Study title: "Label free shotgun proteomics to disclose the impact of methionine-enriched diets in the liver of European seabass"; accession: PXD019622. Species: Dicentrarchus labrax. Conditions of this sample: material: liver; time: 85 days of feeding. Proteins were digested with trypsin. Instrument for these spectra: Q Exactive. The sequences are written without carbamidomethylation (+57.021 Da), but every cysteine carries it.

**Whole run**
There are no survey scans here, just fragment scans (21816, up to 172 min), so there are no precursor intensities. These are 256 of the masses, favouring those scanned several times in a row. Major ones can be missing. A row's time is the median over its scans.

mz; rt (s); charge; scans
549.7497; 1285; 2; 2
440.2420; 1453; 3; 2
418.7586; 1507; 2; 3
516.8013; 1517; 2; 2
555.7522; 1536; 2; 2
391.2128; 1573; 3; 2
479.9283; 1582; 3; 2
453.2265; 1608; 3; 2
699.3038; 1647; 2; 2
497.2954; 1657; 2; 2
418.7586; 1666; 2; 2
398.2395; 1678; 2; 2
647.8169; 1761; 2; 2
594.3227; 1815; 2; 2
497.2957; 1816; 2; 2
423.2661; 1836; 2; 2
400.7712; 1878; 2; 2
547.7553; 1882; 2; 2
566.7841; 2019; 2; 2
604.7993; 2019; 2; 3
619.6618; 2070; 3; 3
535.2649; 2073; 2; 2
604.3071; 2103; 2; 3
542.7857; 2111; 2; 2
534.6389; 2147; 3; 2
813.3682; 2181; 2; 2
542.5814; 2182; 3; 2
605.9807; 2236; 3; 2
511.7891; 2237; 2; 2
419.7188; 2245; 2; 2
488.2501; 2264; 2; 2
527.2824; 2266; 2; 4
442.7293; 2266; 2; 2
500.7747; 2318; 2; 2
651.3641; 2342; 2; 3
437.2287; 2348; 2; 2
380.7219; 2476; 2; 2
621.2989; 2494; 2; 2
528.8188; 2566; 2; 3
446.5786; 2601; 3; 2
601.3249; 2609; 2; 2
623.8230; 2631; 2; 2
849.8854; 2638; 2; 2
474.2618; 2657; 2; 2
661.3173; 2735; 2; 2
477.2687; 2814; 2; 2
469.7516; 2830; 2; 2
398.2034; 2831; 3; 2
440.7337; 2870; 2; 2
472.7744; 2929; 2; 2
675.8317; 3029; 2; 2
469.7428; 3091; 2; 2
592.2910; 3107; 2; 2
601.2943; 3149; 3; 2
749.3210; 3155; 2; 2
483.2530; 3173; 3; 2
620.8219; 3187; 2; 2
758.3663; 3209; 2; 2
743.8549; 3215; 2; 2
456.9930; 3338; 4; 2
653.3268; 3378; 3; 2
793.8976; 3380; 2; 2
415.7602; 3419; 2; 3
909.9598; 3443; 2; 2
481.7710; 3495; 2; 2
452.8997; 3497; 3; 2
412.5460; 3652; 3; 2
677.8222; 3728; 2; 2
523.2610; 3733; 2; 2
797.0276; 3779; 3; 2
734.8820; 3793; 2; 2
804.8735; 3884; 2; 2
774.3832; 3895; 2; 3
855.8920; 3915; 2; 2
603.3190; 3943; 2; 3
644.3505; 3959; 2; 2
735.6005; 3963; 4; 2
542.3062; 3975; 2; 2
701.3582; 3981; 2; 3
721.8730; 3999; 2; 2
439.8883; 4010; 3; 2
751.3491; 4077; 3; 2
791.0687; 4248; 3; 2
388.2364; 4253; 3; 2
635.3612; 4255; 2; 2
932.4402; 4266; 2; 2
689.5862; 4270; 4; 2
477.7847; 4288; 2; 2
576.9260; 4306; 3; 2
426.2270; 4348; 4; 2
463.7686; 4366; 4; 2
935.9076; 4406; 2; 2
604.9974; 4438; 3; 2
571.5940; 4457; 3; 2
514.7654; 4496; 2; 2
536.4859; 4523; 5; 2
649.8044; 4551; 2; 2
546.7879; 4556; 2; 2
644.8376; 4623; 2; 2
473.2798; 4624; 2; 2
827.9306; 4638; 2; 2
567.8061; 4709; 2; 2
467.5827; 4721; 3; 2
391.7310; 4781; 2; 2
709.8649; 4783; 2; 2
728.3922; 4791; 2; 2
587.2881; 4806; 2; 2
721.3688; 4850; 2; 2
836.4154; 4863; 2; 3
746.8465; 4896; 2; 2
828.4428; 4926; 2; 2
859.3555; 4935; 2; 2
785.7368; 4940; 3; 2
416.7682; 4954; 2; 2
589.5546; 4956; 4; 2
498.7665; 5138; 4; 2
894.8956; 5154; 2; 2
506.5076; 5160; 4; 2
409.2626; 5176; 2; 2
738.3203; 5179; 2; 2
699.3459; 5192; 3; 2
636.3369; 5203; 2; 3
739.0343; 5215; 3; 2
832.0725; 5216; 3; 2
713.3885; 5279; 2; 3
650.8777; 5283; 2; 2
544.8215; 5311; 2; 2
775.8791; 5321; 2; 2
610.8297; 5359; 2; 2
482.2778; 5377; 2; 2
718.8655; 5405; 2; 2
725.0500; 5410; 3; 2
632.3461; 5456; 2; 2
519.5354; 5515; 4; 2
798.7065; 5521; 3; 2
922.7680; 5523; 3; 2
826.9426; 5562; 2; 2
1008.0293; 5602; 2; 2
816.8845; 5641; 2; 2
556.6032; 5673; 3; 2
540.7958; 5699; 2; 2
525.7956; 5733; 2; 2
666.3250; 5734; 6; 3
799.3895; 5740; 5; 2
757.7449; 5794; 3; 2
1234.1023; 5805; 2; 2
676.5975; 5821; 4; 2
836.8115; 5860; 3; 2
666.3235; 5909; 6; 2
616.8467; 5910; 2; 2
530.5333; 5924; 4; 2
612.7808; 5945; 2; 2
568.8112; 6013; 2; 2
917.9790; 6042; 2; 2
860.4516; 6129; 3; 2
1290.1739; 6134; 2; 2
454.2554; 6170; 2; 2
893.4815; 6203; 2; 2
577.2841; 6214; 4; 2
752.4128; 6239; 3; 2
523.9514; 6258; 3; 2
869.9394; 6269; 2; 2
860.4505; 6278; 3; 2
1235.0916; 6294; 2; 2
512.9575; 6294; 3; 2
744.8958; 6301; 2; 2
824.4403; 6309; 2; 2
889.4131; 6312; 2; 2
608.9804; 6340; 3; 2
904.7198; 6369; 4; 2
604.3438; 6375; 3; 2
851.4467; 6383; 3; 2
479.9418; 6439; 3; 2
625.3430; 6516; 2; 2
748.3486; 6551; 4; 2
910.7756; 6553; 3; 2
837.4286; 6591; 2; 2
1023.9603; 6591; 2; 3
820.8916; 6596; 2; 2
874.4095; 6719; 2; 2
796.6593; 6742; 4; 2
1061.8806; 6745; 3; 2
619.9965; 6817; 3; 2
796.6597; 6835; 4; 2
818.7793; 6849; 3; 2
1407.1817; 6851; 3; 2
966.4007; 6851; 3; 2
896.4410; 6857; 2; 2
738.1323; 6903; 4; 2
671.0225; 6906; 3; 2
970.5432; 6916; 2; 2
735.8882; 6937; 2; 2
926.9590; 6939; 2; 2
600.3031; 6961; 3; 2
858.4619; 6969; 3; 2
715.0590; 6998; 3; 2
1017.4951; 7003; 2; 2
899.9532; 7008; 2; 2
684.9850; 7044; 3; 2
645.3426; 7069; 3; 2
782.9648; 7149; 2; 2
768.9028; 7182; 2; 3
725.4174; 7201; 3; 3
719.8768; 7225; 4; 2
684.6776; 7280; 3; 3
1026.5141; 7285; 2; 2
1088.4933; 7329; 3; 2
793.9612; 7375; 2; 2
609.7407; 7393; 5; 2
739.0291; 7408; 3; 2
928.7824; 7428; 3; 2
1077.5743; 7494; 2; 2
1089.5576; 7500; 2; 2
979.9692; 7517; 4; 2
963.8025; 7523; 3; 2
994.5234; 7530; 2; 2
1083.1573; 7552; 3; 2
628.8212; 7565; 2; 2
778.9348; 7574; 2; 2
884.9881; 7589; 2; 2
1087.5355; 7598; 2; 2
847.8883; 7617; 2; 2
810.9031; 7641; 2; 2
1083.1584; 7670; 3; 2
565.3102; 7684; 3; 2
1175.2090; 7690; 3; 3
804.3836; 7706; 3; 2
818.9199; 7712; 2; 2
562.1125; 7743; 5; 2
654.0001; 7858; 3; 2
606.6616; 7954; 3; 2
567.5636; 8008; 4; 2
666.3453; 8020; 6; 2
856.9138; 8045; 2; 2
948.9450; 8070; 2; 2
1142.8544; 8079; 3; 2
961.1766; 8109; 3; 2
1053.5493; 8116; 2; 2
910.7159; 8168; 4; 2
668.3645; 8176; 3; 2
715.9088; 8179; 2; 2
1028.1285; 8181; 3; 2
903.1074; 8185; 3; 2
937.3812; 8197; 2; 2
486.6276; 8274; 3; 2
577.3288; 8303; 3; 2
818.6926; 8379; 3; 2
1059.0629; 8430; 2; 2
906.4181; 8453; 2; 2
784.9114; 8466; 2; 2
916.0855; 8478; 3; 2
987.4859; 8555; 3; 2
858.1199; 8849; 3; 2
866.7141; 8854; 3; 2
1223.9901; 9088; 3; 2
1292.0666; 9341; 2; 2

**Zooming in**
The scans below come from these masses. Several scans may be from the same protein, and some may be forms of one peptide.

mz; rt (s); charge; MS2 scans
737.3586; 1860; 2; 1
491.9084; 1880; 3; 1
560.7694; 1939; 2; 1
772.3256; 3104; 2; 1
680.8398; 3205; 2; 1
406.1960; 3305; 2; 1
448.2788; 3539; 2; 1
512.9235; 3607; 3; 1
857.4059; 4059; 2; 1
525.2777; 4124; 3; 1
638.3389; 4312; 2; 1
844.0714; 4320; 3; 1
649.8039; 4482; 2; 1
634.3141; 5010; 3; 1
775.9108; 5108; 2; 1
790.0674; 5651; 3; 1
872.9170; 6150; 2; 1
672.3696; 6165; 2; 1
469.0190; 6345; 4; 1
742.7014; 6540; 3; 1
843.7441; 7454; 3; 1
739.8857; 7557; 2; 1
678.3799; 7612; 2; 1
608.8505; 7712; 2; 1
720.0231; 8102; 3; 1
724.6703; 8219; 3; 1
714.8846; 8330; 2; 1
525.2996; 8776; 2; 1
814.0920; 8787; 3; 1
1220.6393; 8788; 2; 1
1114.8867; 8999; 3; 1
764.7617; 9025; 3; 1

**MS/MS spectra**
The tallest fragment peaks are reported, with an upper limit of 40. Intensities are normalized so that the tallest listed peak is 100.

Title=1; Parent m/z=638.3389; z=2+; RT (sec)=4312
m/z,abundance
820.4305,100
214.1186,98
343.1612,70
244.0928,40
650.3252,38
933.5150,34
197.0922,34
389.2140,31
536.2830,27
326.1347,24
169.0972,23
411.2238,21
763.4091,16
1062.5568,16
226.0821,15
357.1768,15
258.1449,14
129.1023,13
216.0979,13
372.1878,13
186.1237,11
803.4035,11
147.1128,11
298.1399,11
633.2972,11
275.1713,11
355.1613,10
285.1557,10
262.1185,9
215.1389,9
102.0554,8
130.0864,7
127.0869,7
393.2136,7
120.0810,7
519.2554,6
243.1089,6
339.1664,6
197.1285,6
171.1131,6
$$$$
Top hit: VNELGLNFNQK (high)
From: Non-selective voltage-gated ion channel VDAC3 (vdac3, A0A8C4EDF4)
Ion assignments:
102.0554: E immonium
120.0810: F immonium
129.1023: y1-H2O
130.0864: y1-NH3
147.1128: y1
171.1131: int. LG
186.1237: a2
197.0922: b2-NH3
214.1186: b2
216.0979: int. NE-CO
226.0821: int. NE-H2O
243.1089: int. NQ
244.0928: int. NE
258.1449: y2-NH3
262.1185: int. NF
275.1713: y2
285.1557: int. GLN
326.1347: b3-NH3
339.1664: int. NEL-H2O
343.1612: b3
357.1768: int. NEL
372.1878: y3-NH3
389.2140: y3
519.2554: y4-NH3
536.2830: y4
633.2972: y5-NH3
650.3252: y5
763.4091: y6
803.4035: y7-NH3
820.4305: y7
933.5150: y8
1062.5568: y9

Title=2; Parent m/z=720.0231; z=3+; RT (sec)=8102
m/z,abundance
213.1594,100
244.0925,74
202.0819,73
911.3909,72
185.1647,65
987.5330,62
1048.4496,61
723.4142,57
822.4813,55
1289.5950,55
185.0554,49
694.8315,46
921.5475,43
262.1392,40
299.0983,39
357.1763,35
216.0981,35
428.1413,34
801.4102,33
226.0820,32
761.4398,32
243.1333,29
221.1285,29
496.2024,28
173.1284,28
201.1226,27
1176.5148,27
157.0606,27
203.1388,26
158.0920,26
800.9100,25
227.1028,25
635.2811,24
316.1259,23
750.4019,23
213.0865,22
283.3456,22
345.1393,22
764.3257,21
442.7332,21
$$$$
Top hit: SNNEIVLVLQHFENCVDK (high)
From: Spermatogenesis-associated serine-rich protein 2 (spats2, A0A8P4GMV6)
Ion assignments:
185.0554: b2-NH3
202.0819: b2
262.1392: y2
299.0983: b3-NH3
316.1259: b3
357.1763: int. NEI
428.1413: b4-NH3
635.2811: y5
694.8315: y11²⁺
764.3257: y6
800.9100: y13²⁺
801.4102: y13²⁺ M+1
911.3909: y7
1048.4496: y8
1176.5148: y9
1289.5950: y10

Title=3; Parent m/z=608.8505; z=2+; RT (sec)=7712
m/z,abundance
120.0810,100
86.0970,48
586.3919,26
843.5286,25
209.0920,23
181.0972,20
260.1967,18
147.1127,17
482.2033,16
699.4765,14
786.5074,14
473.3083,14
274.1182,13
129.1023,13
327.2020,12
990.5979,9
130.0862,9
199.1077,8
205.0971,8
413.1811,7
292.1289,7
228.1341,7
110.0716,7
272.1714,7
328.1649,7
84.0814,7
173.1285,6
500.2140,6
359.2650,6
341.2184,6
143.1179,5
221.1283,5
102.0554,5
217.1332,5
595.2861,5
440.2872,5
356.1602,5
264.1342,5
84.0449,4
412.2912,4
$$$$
Top hit: EPFGSILNVLK (high)
From: NAD(P)H-hydrate epimerase (APOA1BP, A0A8C4ER03)
Ion assignments:
84.0449: E-H2O immonium
84.0814: K-NH3 immonium
86.0970: L/I immonium
102.0554: a1
120.0810: F immonium
129.1023: y1-H2O
130.0862: y1-NH3
147.1127: y1
199.1077: a2
205.0971: int. FG
209.0920: b2-H2O
228.1341: int. LN
260.1967: y2
274.1182: int. FGS-H2O
292.1289: int. FGS
327.2020: int. LNV
341.2184: int. ILN
356.1602: b3-H2O
359.2650: y3
413.1811: b4-H2O
440.2872: int. ILNV
473.3083: y4
500.2140: b5-H2O
586.3919: y5
699.4765: y6
786.5074: y7
843.5286: y8
990.5979: y9

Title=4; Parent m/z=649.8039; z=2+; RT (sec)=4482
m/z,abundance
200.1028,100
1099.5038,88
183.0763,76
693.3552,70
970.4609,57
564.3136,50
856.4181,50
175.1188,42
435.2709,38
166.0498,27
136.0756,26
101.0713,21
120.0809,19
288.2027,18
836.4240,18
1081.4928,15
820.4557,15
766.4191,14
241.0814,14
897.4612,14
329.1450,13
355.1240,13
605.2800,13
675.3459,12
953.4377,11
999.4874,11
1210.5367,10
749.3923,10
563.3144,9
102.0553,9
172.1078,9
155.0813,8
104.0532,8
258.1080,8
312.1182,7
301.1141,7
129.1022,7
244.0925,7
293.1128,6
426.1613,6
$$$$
Top hit: AAGENDAPSVPDR (fairly high)
From: SUMO specific peptidase 7b (LOC127378724, A0A8P4KN97)
Ion assignments:
102.0553: E immonium
172.1078: a3
175.1188: y1
200.1028: b3
244.0925: int. EN
258.1080: int. AGE
301.1141: int. GEN
329.1450: b4
426.1613: b5-NH3
605.2800: y12-H2O²⁺
856.4181: y8
953.4377: y9-NH3
970.4609: y9
1081.4928: y10-H2O
1099.5038: y10
1210.5367: y12-NH3

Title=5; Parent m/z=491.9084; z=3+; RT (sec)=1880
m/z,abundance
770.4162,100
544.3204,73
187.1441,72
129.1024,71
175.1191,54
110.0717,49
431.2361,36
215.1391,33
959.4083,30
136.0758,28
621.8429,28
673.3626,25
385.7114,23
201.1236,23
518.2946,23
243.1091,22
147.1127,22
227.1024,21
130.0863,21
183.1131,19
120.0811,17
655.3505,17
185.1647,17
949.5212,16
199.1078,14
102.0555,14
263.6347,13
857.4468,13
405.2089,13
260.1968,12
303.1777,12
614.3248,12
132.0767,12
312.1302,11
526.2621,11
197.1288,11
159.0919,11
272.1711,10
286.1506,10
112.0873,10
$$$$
Top hit: TLNQCSPELQQR (high)
From: carbonyl reductase (NADPH) (cbr1, A0A1L2DSA5)
Ion assignments:
102.0555: E immonium
112.0873: R-NH3 immonium
175.1191: y1
187.1441: a2
197.1288: b2-H2O
199.1078: int. PE-CO
215.1391: b2
227.1024: int. PE
243.1091: int. NQ
286.1506: y2-NH3
303.1777: y2
385.7114: y6²⁺
431.2361: y3
544.3204: y4
655.3505: y5-H2O
673.3626: y5
770.4162: y6
857.4468: y7

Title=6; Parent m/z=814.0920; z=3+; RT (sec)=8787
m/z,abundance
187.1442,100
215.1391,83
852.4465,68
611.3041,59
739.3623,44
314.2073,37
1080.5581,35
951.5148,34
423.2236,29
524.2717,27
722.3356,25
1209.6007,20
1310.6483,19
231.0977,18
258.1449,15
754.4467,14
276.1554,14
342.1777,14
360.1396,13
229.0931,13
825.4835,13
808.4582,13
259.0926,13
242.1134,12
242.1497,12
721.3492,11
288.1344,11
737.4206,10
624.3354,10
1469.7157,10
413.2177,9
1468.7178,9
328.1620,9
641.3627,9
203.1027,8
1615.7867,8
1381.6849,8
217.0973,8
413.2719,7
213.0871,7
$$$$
Top hit: TLVVNNLAFSATEEVLQSTFEK (high)
From: Nucleolin (ncl, A0A8P4GGM6)
Ion assignments:
187.1442: a2
203.1027: int. TE-CO
213.0871: int. TE-H2O
215.1391: b2
229.0931: int. NN
231.0977: int. TE
242.1497: int. LQ
258.1449: y2-H2O
259.0926: int. EE
276.1554: y2
314.2073: b3
328.1620: int. VNN
342.1777: int. NNL
360.1396: int. TEE
413.2177: int. NNLA
413.2719: b4
423.2236: y3
524.2717: y4
611.3041: y5
624.3354: b6-NH3
641.3627: b6
721.3492: y6-H2O
722.3356: y6-NH3
737.4206: b7-NH3
739.3623: y6
754.4467: b7
808.4582: b8-NH3
825.4835: b8
852.4465: y7
951.5148: y8
1080.5581: y9
1209.6007: y10
1310.6483: y11
1381.6849: y12
1468.7178: y13
1469.7157: y13 M+1
1615.7867: y14

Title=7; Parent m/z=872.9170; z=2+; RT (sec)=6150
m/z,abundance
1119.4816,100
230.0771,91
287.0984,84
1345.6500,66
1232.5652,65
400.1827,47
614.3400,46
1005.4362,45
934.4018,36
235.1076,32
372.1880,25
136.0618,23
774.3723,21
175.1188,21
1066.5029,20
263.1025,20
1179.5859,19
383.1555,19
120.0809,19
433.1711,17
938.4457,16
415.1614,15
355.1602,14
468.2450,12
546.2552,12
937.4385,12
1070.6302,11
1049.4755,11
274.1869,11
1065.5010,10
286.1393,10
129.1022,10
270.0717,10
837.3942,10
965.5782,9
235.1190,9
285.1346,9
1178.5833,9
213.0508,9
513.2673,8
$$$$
Top hit: NDGILLNACCPGWVR (high)
From: carbonyl reductase (NADPH) (cbr1, A0A1L2DSA5)
Ion assignments:
175.1188: y1
213.0508: b2-NH3
230.0771: b2
270.0717: b3-NH3
274.1869: y2
286.1393: int. DGI
287.0984: b3
372.1880: a4
383.1555: b4-NH3
400.1827: b4
513.2673: b5
614.3400: y5
774.3723: y6
934.4018: y7
1005.4362: y8
1119.4816: y9
1232.5652: y10
1345.6500: y11

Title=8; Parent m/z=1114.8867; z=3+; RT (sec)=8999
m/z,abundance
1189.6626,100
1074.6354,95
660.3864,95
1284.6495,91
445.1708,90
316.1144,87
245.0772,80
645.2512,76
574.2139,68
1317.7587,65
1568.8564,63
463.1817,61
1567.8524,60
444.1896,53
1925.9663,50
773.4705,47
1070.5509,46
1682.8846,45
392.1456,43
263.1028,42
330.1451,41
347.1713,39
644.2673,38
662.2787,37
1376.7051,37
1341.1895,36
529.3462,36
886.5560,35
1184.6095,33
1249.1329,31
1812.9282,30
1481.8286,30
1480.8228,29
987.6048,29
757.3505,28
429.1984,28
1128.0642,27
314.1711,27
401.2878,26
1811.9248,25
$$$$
Top hit: QAFDEAIAELDTLNEDSYKDSTLIMQLLR (high)
From: Tyrosine 3-monooxygenase/tryptophan 5-monooxygenase activation protein, beta polypeptide a (ywhaba, A0A8C4EZF2)
Ion assignments:
245.0772: int. DE
263.1028: int. FD
314.1711: int. EAI
316.1144: int. DEA
330.1451: b3-NH3
347.1713: b3
392.1456: int. FDE
401.2878: y3
429.1984: int. DEAI
444.1896: b4-H2O
445.1708: b4-NH3
463.1817: int. AFDE
529.3462: y4
574.2139: b5-NH3
644.2673: b6-H2O
645.2512: b6-NH3
660.3864: y5
662.2787: b6
757.3505: b7-H2O
773.4705: y6
886.5560: y7
987.6048: y8
1070.5509: y18²⁺
1074.6354: y9
1128.0642: y19²⁺
1184.6095: y20²⁺
1189.6626: y10
1249.1329: y21²⁺
1284.6495: y22²⁺
1317.7587: y11
1341.1895: y23²⁺
1376.7051: y24²⁺
1480.8228: y12
1481.8286: y12 M+1
1567.8524: y13
1568.8564: y13 M+1
1682.8846: y14
1811.9248: y15
1812.9282: y15 M+1
1925.9663: y16

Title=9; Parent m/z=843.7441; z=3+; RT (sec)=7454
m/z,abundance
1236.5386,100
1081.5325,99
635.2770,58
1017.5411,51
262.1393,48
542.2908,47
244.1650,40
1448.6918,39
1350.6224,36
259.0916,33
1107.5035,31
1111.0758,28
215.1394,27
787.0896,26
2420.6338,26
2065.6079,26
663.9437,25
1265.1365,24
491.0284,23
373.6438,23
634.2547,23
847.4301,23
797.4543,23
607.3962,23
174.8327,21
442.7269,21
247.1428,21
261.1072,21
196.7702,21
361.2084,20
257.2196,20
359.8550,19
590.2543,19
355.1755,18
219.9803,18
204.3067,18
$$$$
Top hit: FRSEDITEEELVGLM[Oxidation]QQFVDK (fairly high)
From: carbonyl reductase (NADPH) (cbr1, A0A1L2DSA5)
Ion assignments:
262.1393: y2
361.2084: y3
635.2770: b5
847.4301: y7-CH4SO
1017.5411: y9-CH4SO
1081.5325: y9
1107.5035: b9
1236.5386: b10
1448.6918: b12

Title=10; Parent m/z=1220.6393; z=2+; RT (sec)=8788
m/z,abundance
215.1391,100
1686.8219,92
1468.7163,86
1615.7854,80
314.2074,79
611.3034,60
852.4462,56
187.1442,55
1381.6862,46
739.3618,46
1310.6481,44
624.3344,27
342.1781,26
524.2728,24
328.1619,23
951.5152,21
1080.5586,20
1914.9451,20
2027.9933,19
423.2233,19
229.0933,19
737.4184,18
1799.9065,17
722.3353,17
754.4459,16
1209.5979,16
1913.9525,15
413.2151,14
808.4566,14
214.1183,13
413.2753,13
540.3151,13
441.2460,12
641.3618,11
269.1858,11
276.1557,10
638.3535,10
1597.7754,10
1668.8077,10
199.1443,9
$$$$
The same neutral mass as scan 6, at another charge and at about the same time. Shared peaks include that scan's y7, y8, y9, y10, y11, y12, y13 and y14.
Top hit: TLVVNNLAFSATEEVLQSTFEK (high)
From: Nucleolin (ncl, A0A8P4GGM6)
Ion assignments:
187.1442: a2
199.1443: int. VV
214.1183: int. VN
215.1391: b2
229.0933: int. NN
276.1557: y2
314.2074: b3
328.1619: int. VNN
342.1781: int. NNL
413.2151: int. NNLA
413.2753: b4
423.2233: y3
441.2460: int. VNNL
524.2728: y4
611.3034: y5
624.3344: b6-NH3
641.3618: b6
722.3353: y6-NH3
737.4184: b7-NH3
739.3618: y6
754.4459: b7
808.4566: b8-NH3
852.4462: y7
951.5152: y8
1080.5586: y9
1209.5979: y10
1310.6481: y11
1381.6862: y12
1468.7163: y13
1597.7754: y14-H2O
1615.7854: y14
1668.8077: y15-H2O
1686.8219: y15
1799.9065: y16
1913.9525: y17
1914.9451: y17 M+1
2027.9933: y18

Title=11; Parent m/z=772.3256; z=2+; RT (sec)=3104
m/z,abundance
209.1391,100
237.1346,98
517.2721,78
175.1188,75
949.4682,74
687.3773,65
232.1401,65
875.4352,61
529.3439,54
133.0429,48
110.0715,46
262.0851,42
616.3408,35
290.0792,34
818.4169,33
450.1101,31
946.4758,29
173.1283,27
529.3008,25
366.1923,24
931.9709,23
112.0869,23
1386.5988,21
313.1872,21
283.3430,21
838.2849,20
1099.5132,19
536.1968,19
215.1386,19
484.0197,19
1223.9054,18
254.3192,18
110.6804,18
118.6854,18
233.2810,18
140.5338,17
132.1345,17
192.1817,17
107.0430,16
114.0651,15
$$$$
Top hit: no confident match

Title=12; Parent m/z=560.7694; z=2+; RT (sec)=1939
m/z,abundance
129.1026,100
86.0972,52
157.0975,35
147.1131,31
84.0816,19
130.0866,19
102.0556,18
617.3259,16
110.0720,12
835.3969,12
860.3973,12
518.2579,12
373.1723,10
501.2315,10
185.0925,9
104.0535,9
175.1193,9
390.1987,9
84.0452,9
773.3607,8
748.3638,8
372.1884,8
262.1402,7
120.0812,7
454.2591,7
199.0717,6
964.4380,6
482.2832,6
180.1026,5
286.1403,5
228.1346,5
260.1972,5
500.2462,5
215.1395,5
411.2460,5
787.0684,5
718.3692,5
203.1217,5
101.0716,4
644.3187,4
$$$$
Top hit: GVESMVQQDK (high)
From: Non-selective voltage-gated ion channel VDAC3 (vdac3, A0A8C4EDF4)
Ion assignments:
84.0452: E-H2O immonium
84.0816: K-NH3 immonium
101.0716: Q immonium
102.0556: E immonium
104.0535: M immonium
129.1026: a2
130.0866: y1-NH3
147.1131: y1
157.0975: b2
228.1346: int. VQ
262.1402: y2
286.1403: b3
372.1884: y3-H2O
373.1723: b4
390.1987: y3
500.2462: y4-H2O
501.2315: y4-NH3
518.2579: y4
617.3259: y5
748.3638: y6
835.3969: y7
964.4380: y8

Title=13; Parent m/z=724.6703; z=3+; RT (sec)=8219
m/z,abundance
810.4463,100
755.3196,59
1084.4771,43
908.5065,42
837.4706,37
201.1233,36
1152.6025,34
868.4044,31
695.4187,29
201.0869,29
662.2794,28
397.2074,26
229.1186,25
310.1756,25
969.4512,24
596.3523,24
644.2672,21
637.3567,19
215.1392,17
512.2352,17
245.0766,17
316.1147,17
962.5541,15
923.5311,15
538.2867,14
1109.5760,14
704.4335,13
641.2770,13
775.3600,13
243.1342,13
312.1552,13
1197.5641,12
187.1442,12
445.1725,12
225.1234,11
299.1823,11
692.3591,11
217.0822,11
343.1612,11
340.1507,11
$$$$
Against scan 8, this peptide measures about 1170.65 Da lighter. Recurring here: that scan's b6. Shifted by that mass: scan 8's y12 to 310.1756 (y2 here), y13 to 397.2074 (y3 here), y14 to 512.2352 (y4 here), y15 to 641.2770 (y5 here), y16 to 755.3196 (y6 here).
Top hit: QAFDEAIAELDTLNEDSYK (high)
From: Tyrosine 3-monooxygenase/tryptophan 5-monooxygenase activation protein, beta polypeptide a (ywhaba, A0A8C4EZF2)
Ion assignments:
310.1756: y2
316.1147: int. DEA
397.2074: y3
445.1725: b4-NH3
512.2352: y4
641.2770: y5
644.2672: b6-H2O
662.2794: b6
755.3196: y6
775.3600: b7
868.4044: y7
969.4512: y8
1084.4771: y9
1197.5641: y10

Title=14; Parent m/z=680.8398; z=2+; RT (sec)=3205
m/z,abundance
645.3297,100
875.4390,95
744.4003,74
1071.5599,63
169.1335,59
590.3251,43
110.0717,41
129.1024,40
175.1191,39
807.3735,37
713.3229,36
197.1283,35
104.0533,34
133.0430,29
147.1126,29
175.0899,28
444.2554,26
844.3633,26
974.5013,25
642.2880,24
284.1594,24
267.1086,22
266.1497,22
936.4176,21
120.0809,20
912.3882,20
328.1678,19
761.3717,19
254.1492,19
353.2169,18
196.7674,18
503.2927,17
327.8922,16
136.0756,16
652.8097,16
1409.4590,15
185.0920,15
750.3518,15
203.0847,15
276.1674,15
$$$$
Top hit: MASPVMVSNPATR (high)
From: Host cell factor 1 (HCFC1A, E6ZFQ6)
Ion assignments:
104.0533: M immonium
169.1335: int. PV-CO
175.0899: a2
175.1191: y1
185.0920: int. SP
197.1283: int. PV
203.0847: b2
266.1497: int. SPV-H2O
276.1674: y2
284.1594: int. SPV
328.1678: int. PVM
444.2554: y4
645.3297: y6
744.4003: y7
875.4390: y8
974.5013: y9
1071.5599: y10
Another precursor seems to contribute: HEFEVAMTCEGCSGAVTR [z=3] - b2 267.1086, y5 503.2927, y6 590.3251, b5 642.2880, b6 713.3229, y7 750.3518, y8 807.3735, b7 844.3633, y9 936.4176

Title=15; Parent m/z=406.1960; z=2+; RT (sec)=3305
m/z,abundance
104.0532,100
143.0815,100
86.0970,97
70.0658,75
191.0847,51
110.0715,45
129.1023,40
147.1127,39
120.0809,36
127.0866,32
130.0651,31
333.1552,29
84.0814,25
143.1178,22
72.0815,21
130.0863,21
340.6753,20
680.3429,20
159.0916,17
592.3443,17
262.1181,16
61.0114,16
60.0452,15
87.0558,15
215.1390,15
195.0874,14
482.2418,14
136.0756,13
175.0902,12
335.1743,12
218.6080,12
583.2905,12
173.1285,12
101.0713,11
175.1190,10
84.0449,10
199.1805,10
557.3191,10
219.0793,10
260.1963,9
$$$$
Top hit: MPTFGMK (high)
From: PDZ domain-containing protein (A0A8P4KK15)
Ion assignments:
70.0658: P immonium
84.0814: K-NH3 immonium
104.0532: M immonium
120.0809: F immonium
129.1023: y1-H2O
130.0863: y1-NH3
147.1127: y1
335.1743: y3
340.6753: y6²⁺
482.2418: y4
583.2905: y5
680.3429: y6

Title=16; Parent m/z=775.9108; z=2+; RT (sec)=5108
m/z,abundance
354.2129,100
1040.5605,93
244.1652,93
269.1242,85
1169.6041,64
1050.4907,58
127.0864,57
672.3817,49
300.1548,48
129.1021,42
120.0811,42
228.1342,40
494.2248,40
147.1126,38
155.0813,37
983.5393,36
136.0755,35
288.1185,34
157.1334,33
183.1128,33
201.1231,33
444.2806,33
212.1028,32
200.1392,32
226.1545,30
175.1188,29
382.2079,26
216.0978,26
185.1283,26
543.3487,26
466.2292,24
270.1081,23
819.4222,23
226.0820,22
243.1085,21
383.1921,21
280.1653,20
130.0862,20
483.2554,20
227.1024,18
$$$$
Top hit: GPNIEGPEVDVSLPK (fairly high)
From: PDZ domain-containing protein (A0A8P4KK15)
Ion assignments:
127.0864: a2
129.1021: y1-H2O
130.0862: y1-NH3
147.1126: y1
155.0813: b2
183.1128: int. SL-H2O
200.1392: int. NI-CO
201.1231: int. SL
212.1028: int. PN
226.1545: y2-H2O
227.1024: int. PE
228.1342: int. NI
244.1652: y2
269.1242: b3
300.1548: int. IEG
354.2129: a4
382.2079: b4
383.1921: int. GPEV
444.2806: y4
494.2248: b5-NH3
543.3487: y5
983.5393: y9
1040.5605: y10
1169.6041: y11

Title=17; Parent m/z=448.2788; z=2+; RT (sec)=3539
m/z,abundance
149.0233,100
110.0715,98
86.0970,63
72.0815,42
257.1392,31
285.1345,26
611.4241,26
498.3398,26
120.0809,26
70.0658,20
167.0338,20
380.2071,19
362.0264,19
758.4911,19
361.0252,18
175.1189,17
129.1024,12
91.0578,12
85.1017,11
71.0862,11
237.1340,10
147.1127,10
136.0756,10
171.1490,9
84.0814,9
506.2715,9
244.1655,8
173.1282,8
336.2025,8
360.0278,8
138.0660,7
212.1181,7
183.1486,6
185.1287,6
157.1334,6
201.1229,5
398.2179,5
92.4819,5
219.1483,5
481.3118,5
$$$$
Top hit: HFLPIIR (fairly high)
From: carbonyl reductase (NADPH) (cbr1, A0A1L2DSA5)
Ion assignments:
70.0658: P immonium
86.0970: L/I immonium
110.0715: H immonium
120.0809: F immonium
175.1189: y1
257.1392: a2
285.1345: b2
380.2071: b3-H2O
398.2179: b3
481.3118: y4-NH3
498.3398: y4
611.4241: y5
758.4911: y6

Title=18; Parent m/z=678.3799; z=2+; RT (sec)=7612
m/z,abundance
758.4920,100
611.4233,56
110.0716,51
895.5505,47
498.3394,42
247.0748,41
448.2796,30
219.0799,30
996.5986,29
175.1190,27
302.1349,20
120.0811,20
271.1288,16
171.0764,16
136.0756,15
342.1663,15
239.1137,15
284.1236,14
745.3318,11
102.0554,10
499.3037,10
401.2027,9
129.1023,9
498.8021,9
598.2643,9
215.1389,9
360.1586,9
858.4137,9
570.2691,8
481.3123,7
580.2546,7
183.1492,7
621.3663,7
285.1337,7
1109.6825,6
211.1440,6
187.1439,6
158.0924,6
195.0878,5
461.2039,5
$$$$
Relative to scan 17, this peptide measures about 460.20 Da heavier. Recurring here: that scan's y1, y4, y5 and y6. Shifted by that mass: scan 17's b2 to 745.3318 (b6 here), b3 to 858.4137 (b7 here).
Top hit: DMLTHFLPIIR (high)
From: carbonyl reductase (NADPH) (cbr1, A0A1L2DSA5)
Ion assignments:
110.0716: H immonium
120.0811: F immonium
158.0924: y1-NH3
175.1190: y1
183.1492: int. LP-CO
187.1439: int. LT-CO
211.1440: int. LP
215.1389: int. LT
219.0799: a2
239.1137: int. TH
247.0748: b2
285.1337: int. HF
360.1586: b3
448.2796: y7²⁺
461.2039: b4
481.3123: y4-NH3
498.3394: y4
498.8021: y8²⁺
499.3037: y8²⁺ M+1
570.2691: a5
580.2546: b5-H2O
598.2643: b5
611.4233: y5
745.3318: b6
758.4920: y6
858.4137: b7
895.5505: y7
996.5986: y8
1109.6825: y9

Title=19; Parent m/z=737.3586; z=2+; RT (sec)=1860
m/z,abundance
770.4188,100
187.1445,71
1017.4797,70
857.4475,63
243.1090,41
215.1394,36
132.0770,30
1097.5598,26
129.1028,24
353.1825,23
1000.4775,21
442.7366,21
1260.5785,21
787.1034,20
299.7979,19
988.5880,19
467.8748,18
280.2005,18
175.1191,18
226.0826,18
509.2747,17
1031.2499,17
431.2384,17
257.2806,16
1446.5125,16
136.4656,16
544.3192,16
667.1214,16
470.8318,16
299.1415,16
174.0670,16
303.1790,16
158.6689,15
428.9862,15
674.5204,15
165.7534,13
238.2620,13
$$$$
The same neutral mass as scan 5, in a different charge state and at about the same time. The peaks in common include that scan's b2, y1, y2, y3, y4, y6 and y7.
Top hit: TLNQCSPELQQR (high)
From: carbonyl reductase (NADPH) (cbr1, A0A1L2DSA5)
Ion assignments:
175.1191: y1
187.1445: a2
215.1394: b2
243.1090: int. NQ
303.1790: y2
431.2384: y3
544.3192: y4
770.4188: y6
857.4475: y7
1017.4797: y8

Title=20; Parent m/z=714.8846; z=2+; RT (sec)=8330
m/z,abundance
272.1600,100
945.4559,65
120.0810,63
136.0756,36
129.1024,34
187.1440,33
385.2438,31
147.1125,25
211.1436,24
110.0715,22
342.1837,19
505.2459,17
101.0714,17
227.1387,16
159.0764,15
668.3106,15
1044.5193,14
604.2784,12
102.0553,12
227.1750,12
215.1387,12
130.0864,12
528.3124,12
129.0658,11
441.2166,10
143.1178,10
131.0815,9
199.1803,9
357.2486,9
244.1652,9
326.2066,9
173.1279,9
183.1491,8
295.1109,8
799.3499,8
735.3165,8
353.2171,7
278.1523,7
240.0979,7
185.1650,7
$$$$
Top hit: SAILVPLMYYMK (high)
From: Cytochrome c1, heme protein, mitochondrial (LOC127371142, A0A8C4ENC9)
Ion assignments:
129.1024: y1-H2O
130.0864: y1-NH3
131.0815: a2
136.0756: Y immonium
147.1125: y1
159.0764: b2
183.1491: int. PL-CO
199.1803: int. IL-CO
211.1436: int. PL
227.1750: int. IL
244.1652: a3
272.1600: b3
278.1523: y2
295.1109: int. MY
342.1837: int. PLM
357.2486: a4
385.2438: b4
441.2166: y3
505.2459: int. PLMY
604.2784: y4
668.3106: int. PLMYY
735.3165: y5
799.3499: int. PLMYYM
945.4559: y7
1044.5193: y8

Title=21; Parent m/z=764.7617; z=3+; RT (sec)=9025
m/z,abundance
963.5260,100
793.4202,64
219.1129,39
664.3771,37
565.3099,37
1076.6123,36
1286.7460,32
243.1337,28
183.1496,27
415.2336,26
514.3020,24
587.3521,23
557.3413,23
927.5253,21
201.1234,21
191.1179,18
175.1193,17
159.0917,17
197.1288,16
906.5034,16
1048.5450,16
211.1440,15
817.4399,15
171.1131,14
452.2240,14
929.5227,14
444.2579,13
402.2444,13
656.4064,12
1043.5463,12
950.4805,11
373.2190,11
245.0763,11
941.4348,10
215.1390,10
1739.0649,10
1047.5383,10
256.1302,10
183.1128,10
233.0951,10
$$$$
Top hit: AFITVLEMTPILGIEVINYR (high)
From: Gephyrin (A0A8C4EKL2)
Ion assignments:
171.1131: int. LG
175.1193: y1
183.1128: int. TV-H2O
183.1496: int. PI-CO
191.1179: a2
197.1288: int. IT-H2O
201.1234: int. TV
211.1440: int. PI
215.1390: int. IT
219.1129: b2
233.0951: int. MT
243.1337: int. LE
415.2336: b4-H2O
452.2240: y3
514.3020: b5-H2O
565.3099: y4
664.3771: y5
793.4202: y6
906.5034: y7
963.5260: y8
1076.6123: y9
1286.7460: y11

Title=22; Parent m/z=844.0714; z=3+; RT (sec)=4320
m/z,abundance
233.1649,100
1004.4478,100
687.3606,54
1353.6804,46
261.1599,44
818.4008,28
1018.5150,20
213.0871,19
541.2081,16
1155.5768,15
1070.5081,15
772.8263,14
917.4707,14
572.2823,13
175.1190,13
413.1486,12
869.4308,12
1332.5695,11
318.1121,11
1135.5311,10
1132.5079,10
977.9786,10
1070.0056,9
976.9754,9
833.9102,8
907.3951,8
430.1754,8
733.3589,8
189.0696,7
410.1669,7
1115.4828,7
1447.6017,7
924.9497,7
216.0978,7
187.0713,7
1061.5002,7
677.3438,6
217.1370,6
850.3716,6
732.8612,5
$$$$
Top hit: FIMGESQAGQQPTHTVMPGQVMR (high)
From: Gephyrin (A0A8C4EKL2)
Ion assignments:
175.1190: y1
187.0713: int. GE
189.0696: int. MG
216.0978: int. SQ
233.1649: a2
261.1599: b2
318.1121: int. MGE
677.3438: y12²⁺
687.3606: y6
732.8612: y13-NH3²⁺
733.3589: y13-NH3²⁺ M+1
818.4008: y7
833.9102: y15²⁺
869.4308: y16²⁺
917.4707: y8
924.9497: y17-NH3²⁺
976.9754: y18²⁺
1018.5150: y9
1061.5002: y20-NH3²⁺
1070.0056: y20²⁺
1070.5081: y20²⁺ M+1
1135.5311: y21²⁺
1155.5768: y10
1353.6804: y12

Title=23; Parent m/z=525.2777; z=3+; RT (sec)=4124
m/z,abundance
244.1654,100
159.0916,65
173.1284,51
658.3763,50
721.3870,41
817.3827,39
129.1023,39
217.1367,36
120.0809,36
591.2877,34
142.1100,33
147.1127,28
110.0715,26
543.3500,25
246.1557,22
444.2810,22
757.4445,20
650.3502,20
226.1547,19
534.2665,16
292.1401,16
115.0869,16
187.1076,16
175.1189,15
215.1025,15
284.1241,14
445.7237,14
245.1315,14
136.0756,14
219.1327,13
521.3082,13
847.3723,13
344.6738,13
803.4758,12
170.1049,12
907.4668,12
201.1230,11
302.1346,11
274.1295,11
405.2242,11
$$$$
Top hit: GPHIEGPEVDVSLPK (high)
From: PDZ domain-containing protein (A0A8P4KK15)
Ion assignments:
110.0715: H immonium
129.1023: y1-H2O
147.1127: y1
173.1284: int. SL-CO
187.1076: int. VS
201.1230: int. SL
215.1025: int. VD
226.1547: y2-H2O
244.1654: y2
274.1295: b3-H2O
284.1241: int. EGP
292.1401: b3
302.1346: int. DVS
344.6738: b7²⁺
405.2242: b4
444.2810: y4
534.2665: b5
543.3500: y5
591.2877: b6
658.3763: y6
757.4445: y7
817.3827: b8

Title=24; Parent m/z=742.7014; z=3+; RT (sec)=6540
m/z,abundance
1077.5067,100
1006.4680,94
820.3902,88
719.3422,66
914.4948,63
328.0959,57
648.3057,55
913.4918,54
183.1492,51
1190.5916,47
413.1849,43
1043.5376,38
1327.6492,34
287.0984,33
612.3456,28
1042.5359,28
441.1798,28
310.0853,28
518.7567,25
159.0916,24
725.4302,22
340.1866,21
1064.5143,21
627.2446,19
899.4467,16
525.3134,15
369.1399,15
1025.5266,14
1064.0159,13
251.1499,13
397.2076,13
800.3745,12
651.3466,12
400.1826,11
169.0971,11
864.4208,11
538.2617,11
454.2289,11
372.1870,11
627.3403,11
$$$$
Top hit: VN[Deamidated]GNLETAVHLAWTAGSNNTR (fairly high)
From: Non-selective voltage-gated ion channel VDAC3 (vdac3, A0A8C4EDF4)
Ion assignments:
159.0916: W immonium
251.1499: int. HL
287.0984: int. N[Deamidated]GN
369.1399: b4-NH3
400.1826: int. N[Deamidated]GNL
518.7567: b10²⁺
648.3057: y6
719.3422: y7
800.3745: b8
820.3902: y8
864.4208: y16²⁺
899.4467: b9
1006.4680: y9
1064.0159: y20²⁺
1064.5143: y20²⁺ M+1
1077.5067: y10
1190.5916: y11
1327.6492: y12

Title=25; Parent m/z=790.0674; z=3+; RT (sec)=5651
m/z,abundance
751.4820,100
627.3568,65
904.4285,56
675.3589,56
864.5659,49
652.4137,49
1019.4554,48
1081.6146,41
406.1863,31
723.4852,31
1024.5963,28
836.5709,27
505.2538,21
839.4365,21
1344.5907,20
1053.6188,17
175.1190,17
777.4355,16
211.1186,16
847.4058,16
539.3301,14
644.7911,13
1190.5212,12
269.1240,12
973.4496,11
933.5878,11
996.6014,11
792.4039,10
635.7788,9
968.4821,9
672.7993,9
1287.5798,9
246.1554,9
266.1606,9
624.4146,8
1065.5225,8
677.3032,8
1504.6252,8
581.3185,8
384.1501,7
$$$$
Top hit: ARPTLLVICGPGNN[Deamidated]GGDGLVCAR (high)
From: NAD(P)H-hydrate epimerase (APOA1BP, A0A8C4ER03)
Ion assignments:
175.1190: y1
211.1186: b2-NH3
246.1554: y2
269.1240: int. PGN
384.1501: int. PGNN[Deamidated]
406.1863: y3
505.2538: y4
539.3301: b5
624.4146: a6
635.7788: y13-NH3²⁺
652.4137: b6
672.7993: y14²⁺
675.3589: y6
723.4852: a7
751.4820: b7
836.5709: a8
847.4058: y8
864.5659: b8
904.4285: y9
996.6014: a9
1019.4554: y10
1024.5963: b9
1053.6188: a10
1081.6146: b10
1190.5212: y12
1287.5798: y13
1344.5907: y14
1504.6252: y15

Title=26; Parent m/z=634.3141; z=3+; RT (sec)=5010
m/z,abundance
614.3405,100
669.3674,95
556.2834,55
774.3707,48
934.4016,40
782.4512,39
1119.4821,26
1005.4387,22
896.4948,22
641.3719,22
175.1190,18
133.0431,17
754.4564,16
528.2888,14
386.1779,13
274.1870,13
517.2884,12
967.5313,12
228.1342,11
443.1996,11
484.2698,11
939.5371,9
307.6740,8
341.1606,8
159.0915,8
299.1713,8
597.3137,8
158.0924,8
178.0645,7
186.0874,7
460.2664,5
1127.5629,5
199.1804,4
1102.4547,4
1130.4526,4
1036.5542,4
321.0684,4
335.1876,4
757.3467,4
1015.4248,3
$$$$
Compared with scan 7, this peptide measures about 156.10 Da heavier. Recurring here: that scan's y1, y2, y5, y6, y7, y8 and y9. Moved by the same mass: scan 7's b2 to 386.1779 (b3 here), b3 to 443.1996 (b4 here), b4 to 556.2834 (b5 here), b5 to 669.3674 (b6 here).
Top hit: RNDGILLNACCPGWVR (high)
From: carbonyl reductase (NADPH) (cbr1, A0A1L2DSA5)
Ion assignments:
133.0431: C(cam) immonium
158.0924: y1-NH3
159.0915: W immonium
175.1190: y1
186.0874: int. NA
228.1342: int. LN
274.1870: y2
299.1713: int. LNA
307.6740: y5²⁺
321.0684: int. CC
335.1876: b6²⁺
341.1606: int. PGW
386.1779: b3
443.1996: b4
460.2664: y3
484.2698: b9²⁺
517.2884: y4
528.2888: a5
556.2834: b5
597.3137: y5-NH3
614.3405: y5
641.3719: a6
669.3674: b6
754.4564: a7
757.3467: y6-NH3
774.3707: y6
782.4512: b7
896.4948: b8
934.4016: y7
939.5371: a9
967.5313: b9
1005.4387: y8
1102.4547: y9-NH3
1119.4821: y9
1127.5629: b10

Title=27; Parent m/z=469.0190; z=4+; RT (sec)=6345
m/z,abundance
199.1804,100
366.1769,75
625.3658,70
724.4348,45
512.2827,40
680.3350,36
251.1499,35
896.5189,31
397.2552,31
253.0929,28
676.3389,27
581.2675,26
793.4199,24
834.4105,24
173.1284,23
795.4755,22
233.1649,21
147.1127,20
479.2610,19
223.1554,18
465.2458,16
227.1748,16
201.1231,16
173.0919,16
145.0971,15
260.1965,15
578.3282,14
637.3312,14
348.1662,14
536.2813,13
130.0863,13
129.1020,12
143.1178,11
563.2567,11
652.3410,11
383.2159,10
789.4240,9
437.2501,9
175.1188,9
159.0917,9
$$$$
Top hit: LIDLHTNVATAVLDHIK (high)
From: Sec1 family domain-containing protein 1 (A0A8P4KNM0)
Ion assignments:
129.1020: y1-H2O
130.0863: y1-NH3
145.0971: int. AT-CO
147.1127: y1
173.0919: int. AT
199.1804: a2
223.1554: int. LH-CO
227.1748: b2
251.1499: int. LH
253.0929: int. DH
260.1965: y2
366.1769: int. DLH
397.2552: y3
465.2458: int. VLDH
479.2610: int. IDLH
512.2827: y4
625.3658: y5
724.4348: y6
789.4240: b7-H2O
795.4755: y7
896.5189: y8

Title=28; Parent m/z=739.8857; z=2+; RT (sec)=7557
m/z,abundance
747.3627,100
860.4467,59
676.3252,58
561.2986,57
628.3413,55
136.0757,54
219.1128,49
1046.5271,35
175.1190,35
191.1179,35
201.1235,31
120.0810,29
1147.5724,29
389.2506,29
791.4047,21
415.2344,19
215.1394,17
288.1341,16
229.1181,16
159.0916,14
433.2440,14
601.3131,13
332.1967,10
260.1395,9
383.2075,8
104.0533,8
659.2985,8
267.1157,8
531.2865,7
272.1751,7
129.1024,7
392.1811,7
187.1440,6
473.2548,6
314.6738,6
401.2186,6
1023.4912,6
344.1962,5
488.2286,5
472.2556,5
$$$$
Top hit: AFITWLAN[Deamidated]GDTIR (high)
From: Transducin beta-like protein 2 (A0A8C4F1F4)
Ion assignments:
120.0810: F immonium
159.0916: W immonium
175.1190: y1
187.1440: int. IT-CO
191.1179: a2
215.1394: int. IT
219.1128: b2
260.1395: int. TW-CO
288.1341: int. TW
332.1967: b3
383.2075: int. ITW-H2O
389.2506: y3
401.2186: int. ITW
415.2344: b4-H2O
433.2440: b4
472.2556: int. TWLA
561.2986: y5
601.3131: b5-H2O
659.2985: y6-NH3
676.3252: y6
747.3627: y7
860.4467: y8
1046.5271: y9
1147.5724: y10

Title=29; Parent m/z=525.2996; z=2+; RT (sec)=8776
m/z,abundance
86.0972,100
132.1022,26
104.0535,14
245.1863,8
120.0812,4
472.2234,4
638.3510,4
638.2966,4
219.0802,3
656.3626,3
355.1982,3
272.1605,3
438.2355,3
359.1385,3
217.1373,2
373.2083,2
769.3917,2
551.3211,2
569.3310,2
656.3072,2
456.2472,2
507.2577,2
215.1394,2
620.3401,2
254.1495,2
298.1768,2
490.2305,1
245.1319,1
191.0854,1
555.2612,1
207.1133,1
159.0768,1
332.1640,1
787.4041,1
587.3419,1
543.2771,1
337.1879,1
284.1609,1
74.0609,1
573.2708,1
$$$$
Top hit: TGLTTLSMIL (high)
From: carbonyl reductase (NADPH) (cbr1, A0A1L2DSA5)
Ion assignments:
74.0609: a1
86.0972: L/I immonium
104.0535: M immonium
132.1022: y1
159.0768: b2
191.0854: int. SM-CO
215.1394: int. LT
217.1373: int. MI-CO
219.0802: int. SM
245.1319: int. MI
245.1863: y2
254.1495: b3-H2O
272.1605: b3
332.1640: int. LSM
355.1982: b4-H2O
373.2083: b4
456.2472: b5-H2O
569.3310: b6-H2O
587.3419: b6
656.3626: b7-H2O
787.4041: b8-H2O

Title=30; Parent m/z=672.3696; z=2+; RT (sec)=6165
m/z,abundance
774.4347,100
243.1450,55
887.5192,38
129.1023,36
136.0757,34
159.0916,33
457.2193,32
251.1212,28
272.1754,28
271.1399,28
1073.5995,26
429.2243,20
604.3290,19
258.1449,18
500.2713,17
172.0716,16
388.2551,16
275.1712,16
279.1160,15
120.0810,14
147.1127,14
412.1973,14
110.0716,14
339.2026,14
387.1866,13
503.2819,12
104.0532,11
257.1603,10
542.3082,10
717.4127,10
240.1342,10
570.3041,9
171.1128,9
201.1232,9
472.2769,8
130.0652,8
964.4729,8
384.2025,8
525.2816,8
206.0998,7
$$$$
Top hit: GGGVWIGLTDIQK (high)
From: C-type lectin domain-containing protein (A0A8C4EP26)
Ion assignments:
129.1023: y1-H2O
147.1127: y1
159.0916: W immonium
171.1128: int. IG
172.0716: b3
243.1450: a4
257.1603: y2-H2O
258.1449: y2-NH3
271.1399: b4
275.1712: y2
387.1866: int. GLTD
388.2551: y3
429.2243: a5
457.2193: b5
503.2819: y4
542.3082: a6
570.3041: b6
604.3290: y5
717.4127: y6
774.4347: y7
887.5192: y8
1073.5995: y9

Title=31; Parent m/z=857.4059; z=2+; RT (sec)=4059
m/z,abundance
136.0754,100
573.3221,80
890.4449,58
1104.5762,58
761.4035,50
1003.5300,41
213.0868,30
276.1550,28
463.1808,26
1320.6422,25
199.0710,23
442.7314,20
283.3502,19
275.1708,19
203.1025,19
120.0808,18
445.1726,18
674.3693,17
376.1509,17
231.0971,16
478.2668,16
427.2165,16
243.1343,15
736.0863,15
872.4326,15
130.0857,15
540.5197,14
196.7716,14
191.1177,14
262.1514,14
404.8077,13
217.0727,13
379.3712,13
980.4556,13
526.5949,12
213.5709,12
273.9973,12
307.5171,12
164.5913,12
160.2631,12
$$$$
Top hit: ETYSETLESTPSLEK (high)
From: inositol-polyphosphate 5-phosphatase (A0A8P4G8S7)
Ion assignments:
130.0857: y1-NH3
136.0754: Y immonium
203.1025: a2
213.0868: b2-H2O
231.0971: b2
243.1343: int. LE
276.1550: y2
376.1509: b3-H2O
427.2165: int. PSLE
463.1808: b4-H2O
573.3221: y5
674.3693: y6
761.4035: y7
872.4326: y8-H2O
890.4449: y8
1003.5300: y9
1104.5762: y10
1320.6422: y12

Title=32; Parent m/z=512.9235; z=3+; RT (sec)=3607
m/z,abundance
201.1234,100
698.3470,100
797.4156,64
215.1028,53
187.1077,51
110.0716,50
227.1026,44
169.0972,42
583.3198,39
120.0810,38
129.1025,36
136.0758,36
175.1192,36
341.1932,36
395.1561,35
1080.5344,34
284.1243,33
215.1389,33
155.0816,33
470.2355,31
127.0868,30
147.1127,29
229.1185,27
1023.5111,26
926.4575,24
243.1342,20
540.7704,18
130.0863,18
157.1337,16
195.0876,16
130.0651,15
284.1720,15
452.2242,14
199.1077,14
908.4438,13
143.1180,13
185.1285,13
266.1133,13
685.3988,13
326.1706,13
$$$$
Top hit: VDIEGPEVDIEGHK (high)
From: PDZ domain-containing protein (A0A8P4KK15)
Ion assignments:
110.0716: H immonium
127.0868: int. GP-CO
129.1025: y1-H2O
130.0863: y1-NH3
147.1127: y1
155.0816: int. GP
187.1077: a2
195.0876: int. GH
199.1077: int. PE-CO
201.1234: int. DI-CO
215.1028: b2
215.1389: int. IE-CO
227.1026: int. PE
229.1185: int. DI
243.1342: int. IE
266.1133: int. EGP-H2O
284.1243: int. EGP
284.1720: y2
326.1706: int. PEV
341.1932: y3
452.2242: y4-H2O
470.2355: y4
540.7704: y10²⁺
583.3198: y5
698.3470: y6
797.4156: y7
908.4438: y8-H2O
926.4575: y8
1023.5111: y9
1080.5344: y10

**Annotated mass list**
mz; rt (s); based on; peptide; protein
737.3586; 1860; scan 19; TLNQCSPELQQR; cbr1
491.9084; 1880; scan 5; TLNQCSPELQQR; cbr1
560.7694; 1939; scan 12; GVESMVQQDK; vdac3
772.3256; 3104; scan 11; unknown; -
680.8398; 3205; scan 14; MASPVMVSNPATR; HCFC1A
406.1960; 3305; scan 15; MPTFGMK; PDZ domain-containing protein (A0A8P4KK15)
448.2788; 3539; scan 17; HFLPIIR; cbr1
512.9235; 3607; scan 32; VDIEGPEVDIEGHK; PDZ domain-containing protein (A0A8P4KK15)
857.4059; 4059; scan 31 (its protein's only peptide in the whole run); ETYSETLESTPSLEK; inositol-polyphosphate 5-phosphatase (A0A8P4G8S7) (rests on one peptide)
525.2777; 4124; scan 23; GPHIEGPEVDVSLPK; PDZ domain-containing protein (A0A8P4KK15)
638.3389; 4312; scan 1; VNELGLNFNQK; vdac3
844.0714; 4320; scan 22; FIMGESQAGQQPTHTVMPGQVMR; Gephyrin (A0A8C4EKL2)
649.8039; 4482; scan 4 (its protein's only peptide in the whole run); AAGENDAPSVPDR; SUMO specific peptidase 7b (A0A8P4KN97) (rests on one peptide)
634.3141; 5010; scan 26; RNDGILLNACCPGWVR; cbr1
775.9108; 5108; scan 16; GPNIEGPEVDVSLPK; PDZ domain-containing protein (A0A8P4KK15)
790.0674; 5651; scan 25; ARPTLLVICGPGNN[Deamidated]GGDGLVCAR; APOA1BP
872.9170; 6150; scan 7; NDGILLNACCPGWVR; cbr1
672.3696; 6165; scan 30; GGGVWIGLTDIQK; C-type lectin domain-containing protein (A0A8C4EP26)
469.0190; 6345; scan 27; LIDLHTNVATAVLDHIK; Sec1 family domain-containing protein 1 (A0A8P4KNM0)
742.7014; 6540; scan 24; VN[Deamidated]GNLETAVHLAWTAGSNNTR; vdac3
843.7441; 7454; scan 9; FRSEDITEEELVGLM[Oxidation]QQFVDK; cbr1
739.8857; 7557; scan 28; AFITWLAN[Deamidated]GDTIR; Transducin beta-like protein 2 (A0A8C4F1F4)
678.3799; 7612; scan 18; DMLTHFLPIIR; cbr1
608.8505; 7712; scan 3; EPFGSILNVLK; APOA1BP
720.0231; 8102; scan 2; SNNEIVLVLQHFENCVDK; spats2
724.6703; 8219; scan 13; QAFDEAIAELDTLNEDSYK; ywhaba
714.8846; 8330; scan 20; SAILVPLMYYMK; Cytochrome c1, heme protein, mitochondrial (A0A8C4ENC9)
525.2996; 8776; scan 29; TGLTTLSMIL; cbr1
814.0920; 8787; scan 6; TLVVNNLAFSATEEVLQSTFEK; ncl
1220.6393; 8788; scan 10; TLVVNNLAFSATEEVLQSTFEK; ncl
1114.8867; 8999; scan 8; QAFDEAIAELDTLNEDSYKDSTLIMQLLR; ywhaba
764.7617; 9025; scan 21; AFITVLEMTPILGIEVINYR; Gephyrin (A0A8C4EKL2)

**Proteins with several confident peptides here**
- Scans 1, 12 and 24: 3 peptides of Non-selective voltage-gated ion channel VDAC3 (vdac3, A0A8C4EDF4). These scans cover residues 5-14, 104-114 and 238-258 of its 323 residues.
- Scans 3 and 25: 2 peptides of NAD(P)H-hydrate epimerase (APOA1BP, A0A8C4ER03). These scans cover residues 104-126 and 194-204 of its 283 residues.
- Scans 5, 7, 9, 17, 18, 19, 26 and 29: 7 peptides of carbonyl reductase (NADPH) (cbr1, A0A1L2DSA5). These scans cover residues 118-128, 144-176, 197-206 and 215-230 of its 275 residues.
- Scans 8 and 13: 2 peptides of Tyrosine 3-monooxygenase/tryptophan 5-monooxygenase activation protein, beta polypeptide a (ywhaba, A0A8C4EZF2). These scans cover residues 194-222 of its 244 residues.
- Scans 15, 16, 23 and 32: 4 peptides of PDZ domain-containing protein (A0A8P4KK15). These scans cover residues 2168-2181, 4168-4182, 4397-4403 and 4640-4654 of its 6551 residues.
- Scans 21 and 22: 2 peptides of Gephyrin (A0A8C4EKL2). These scans cover residues 400-419 and 459-481 of its 840 residues.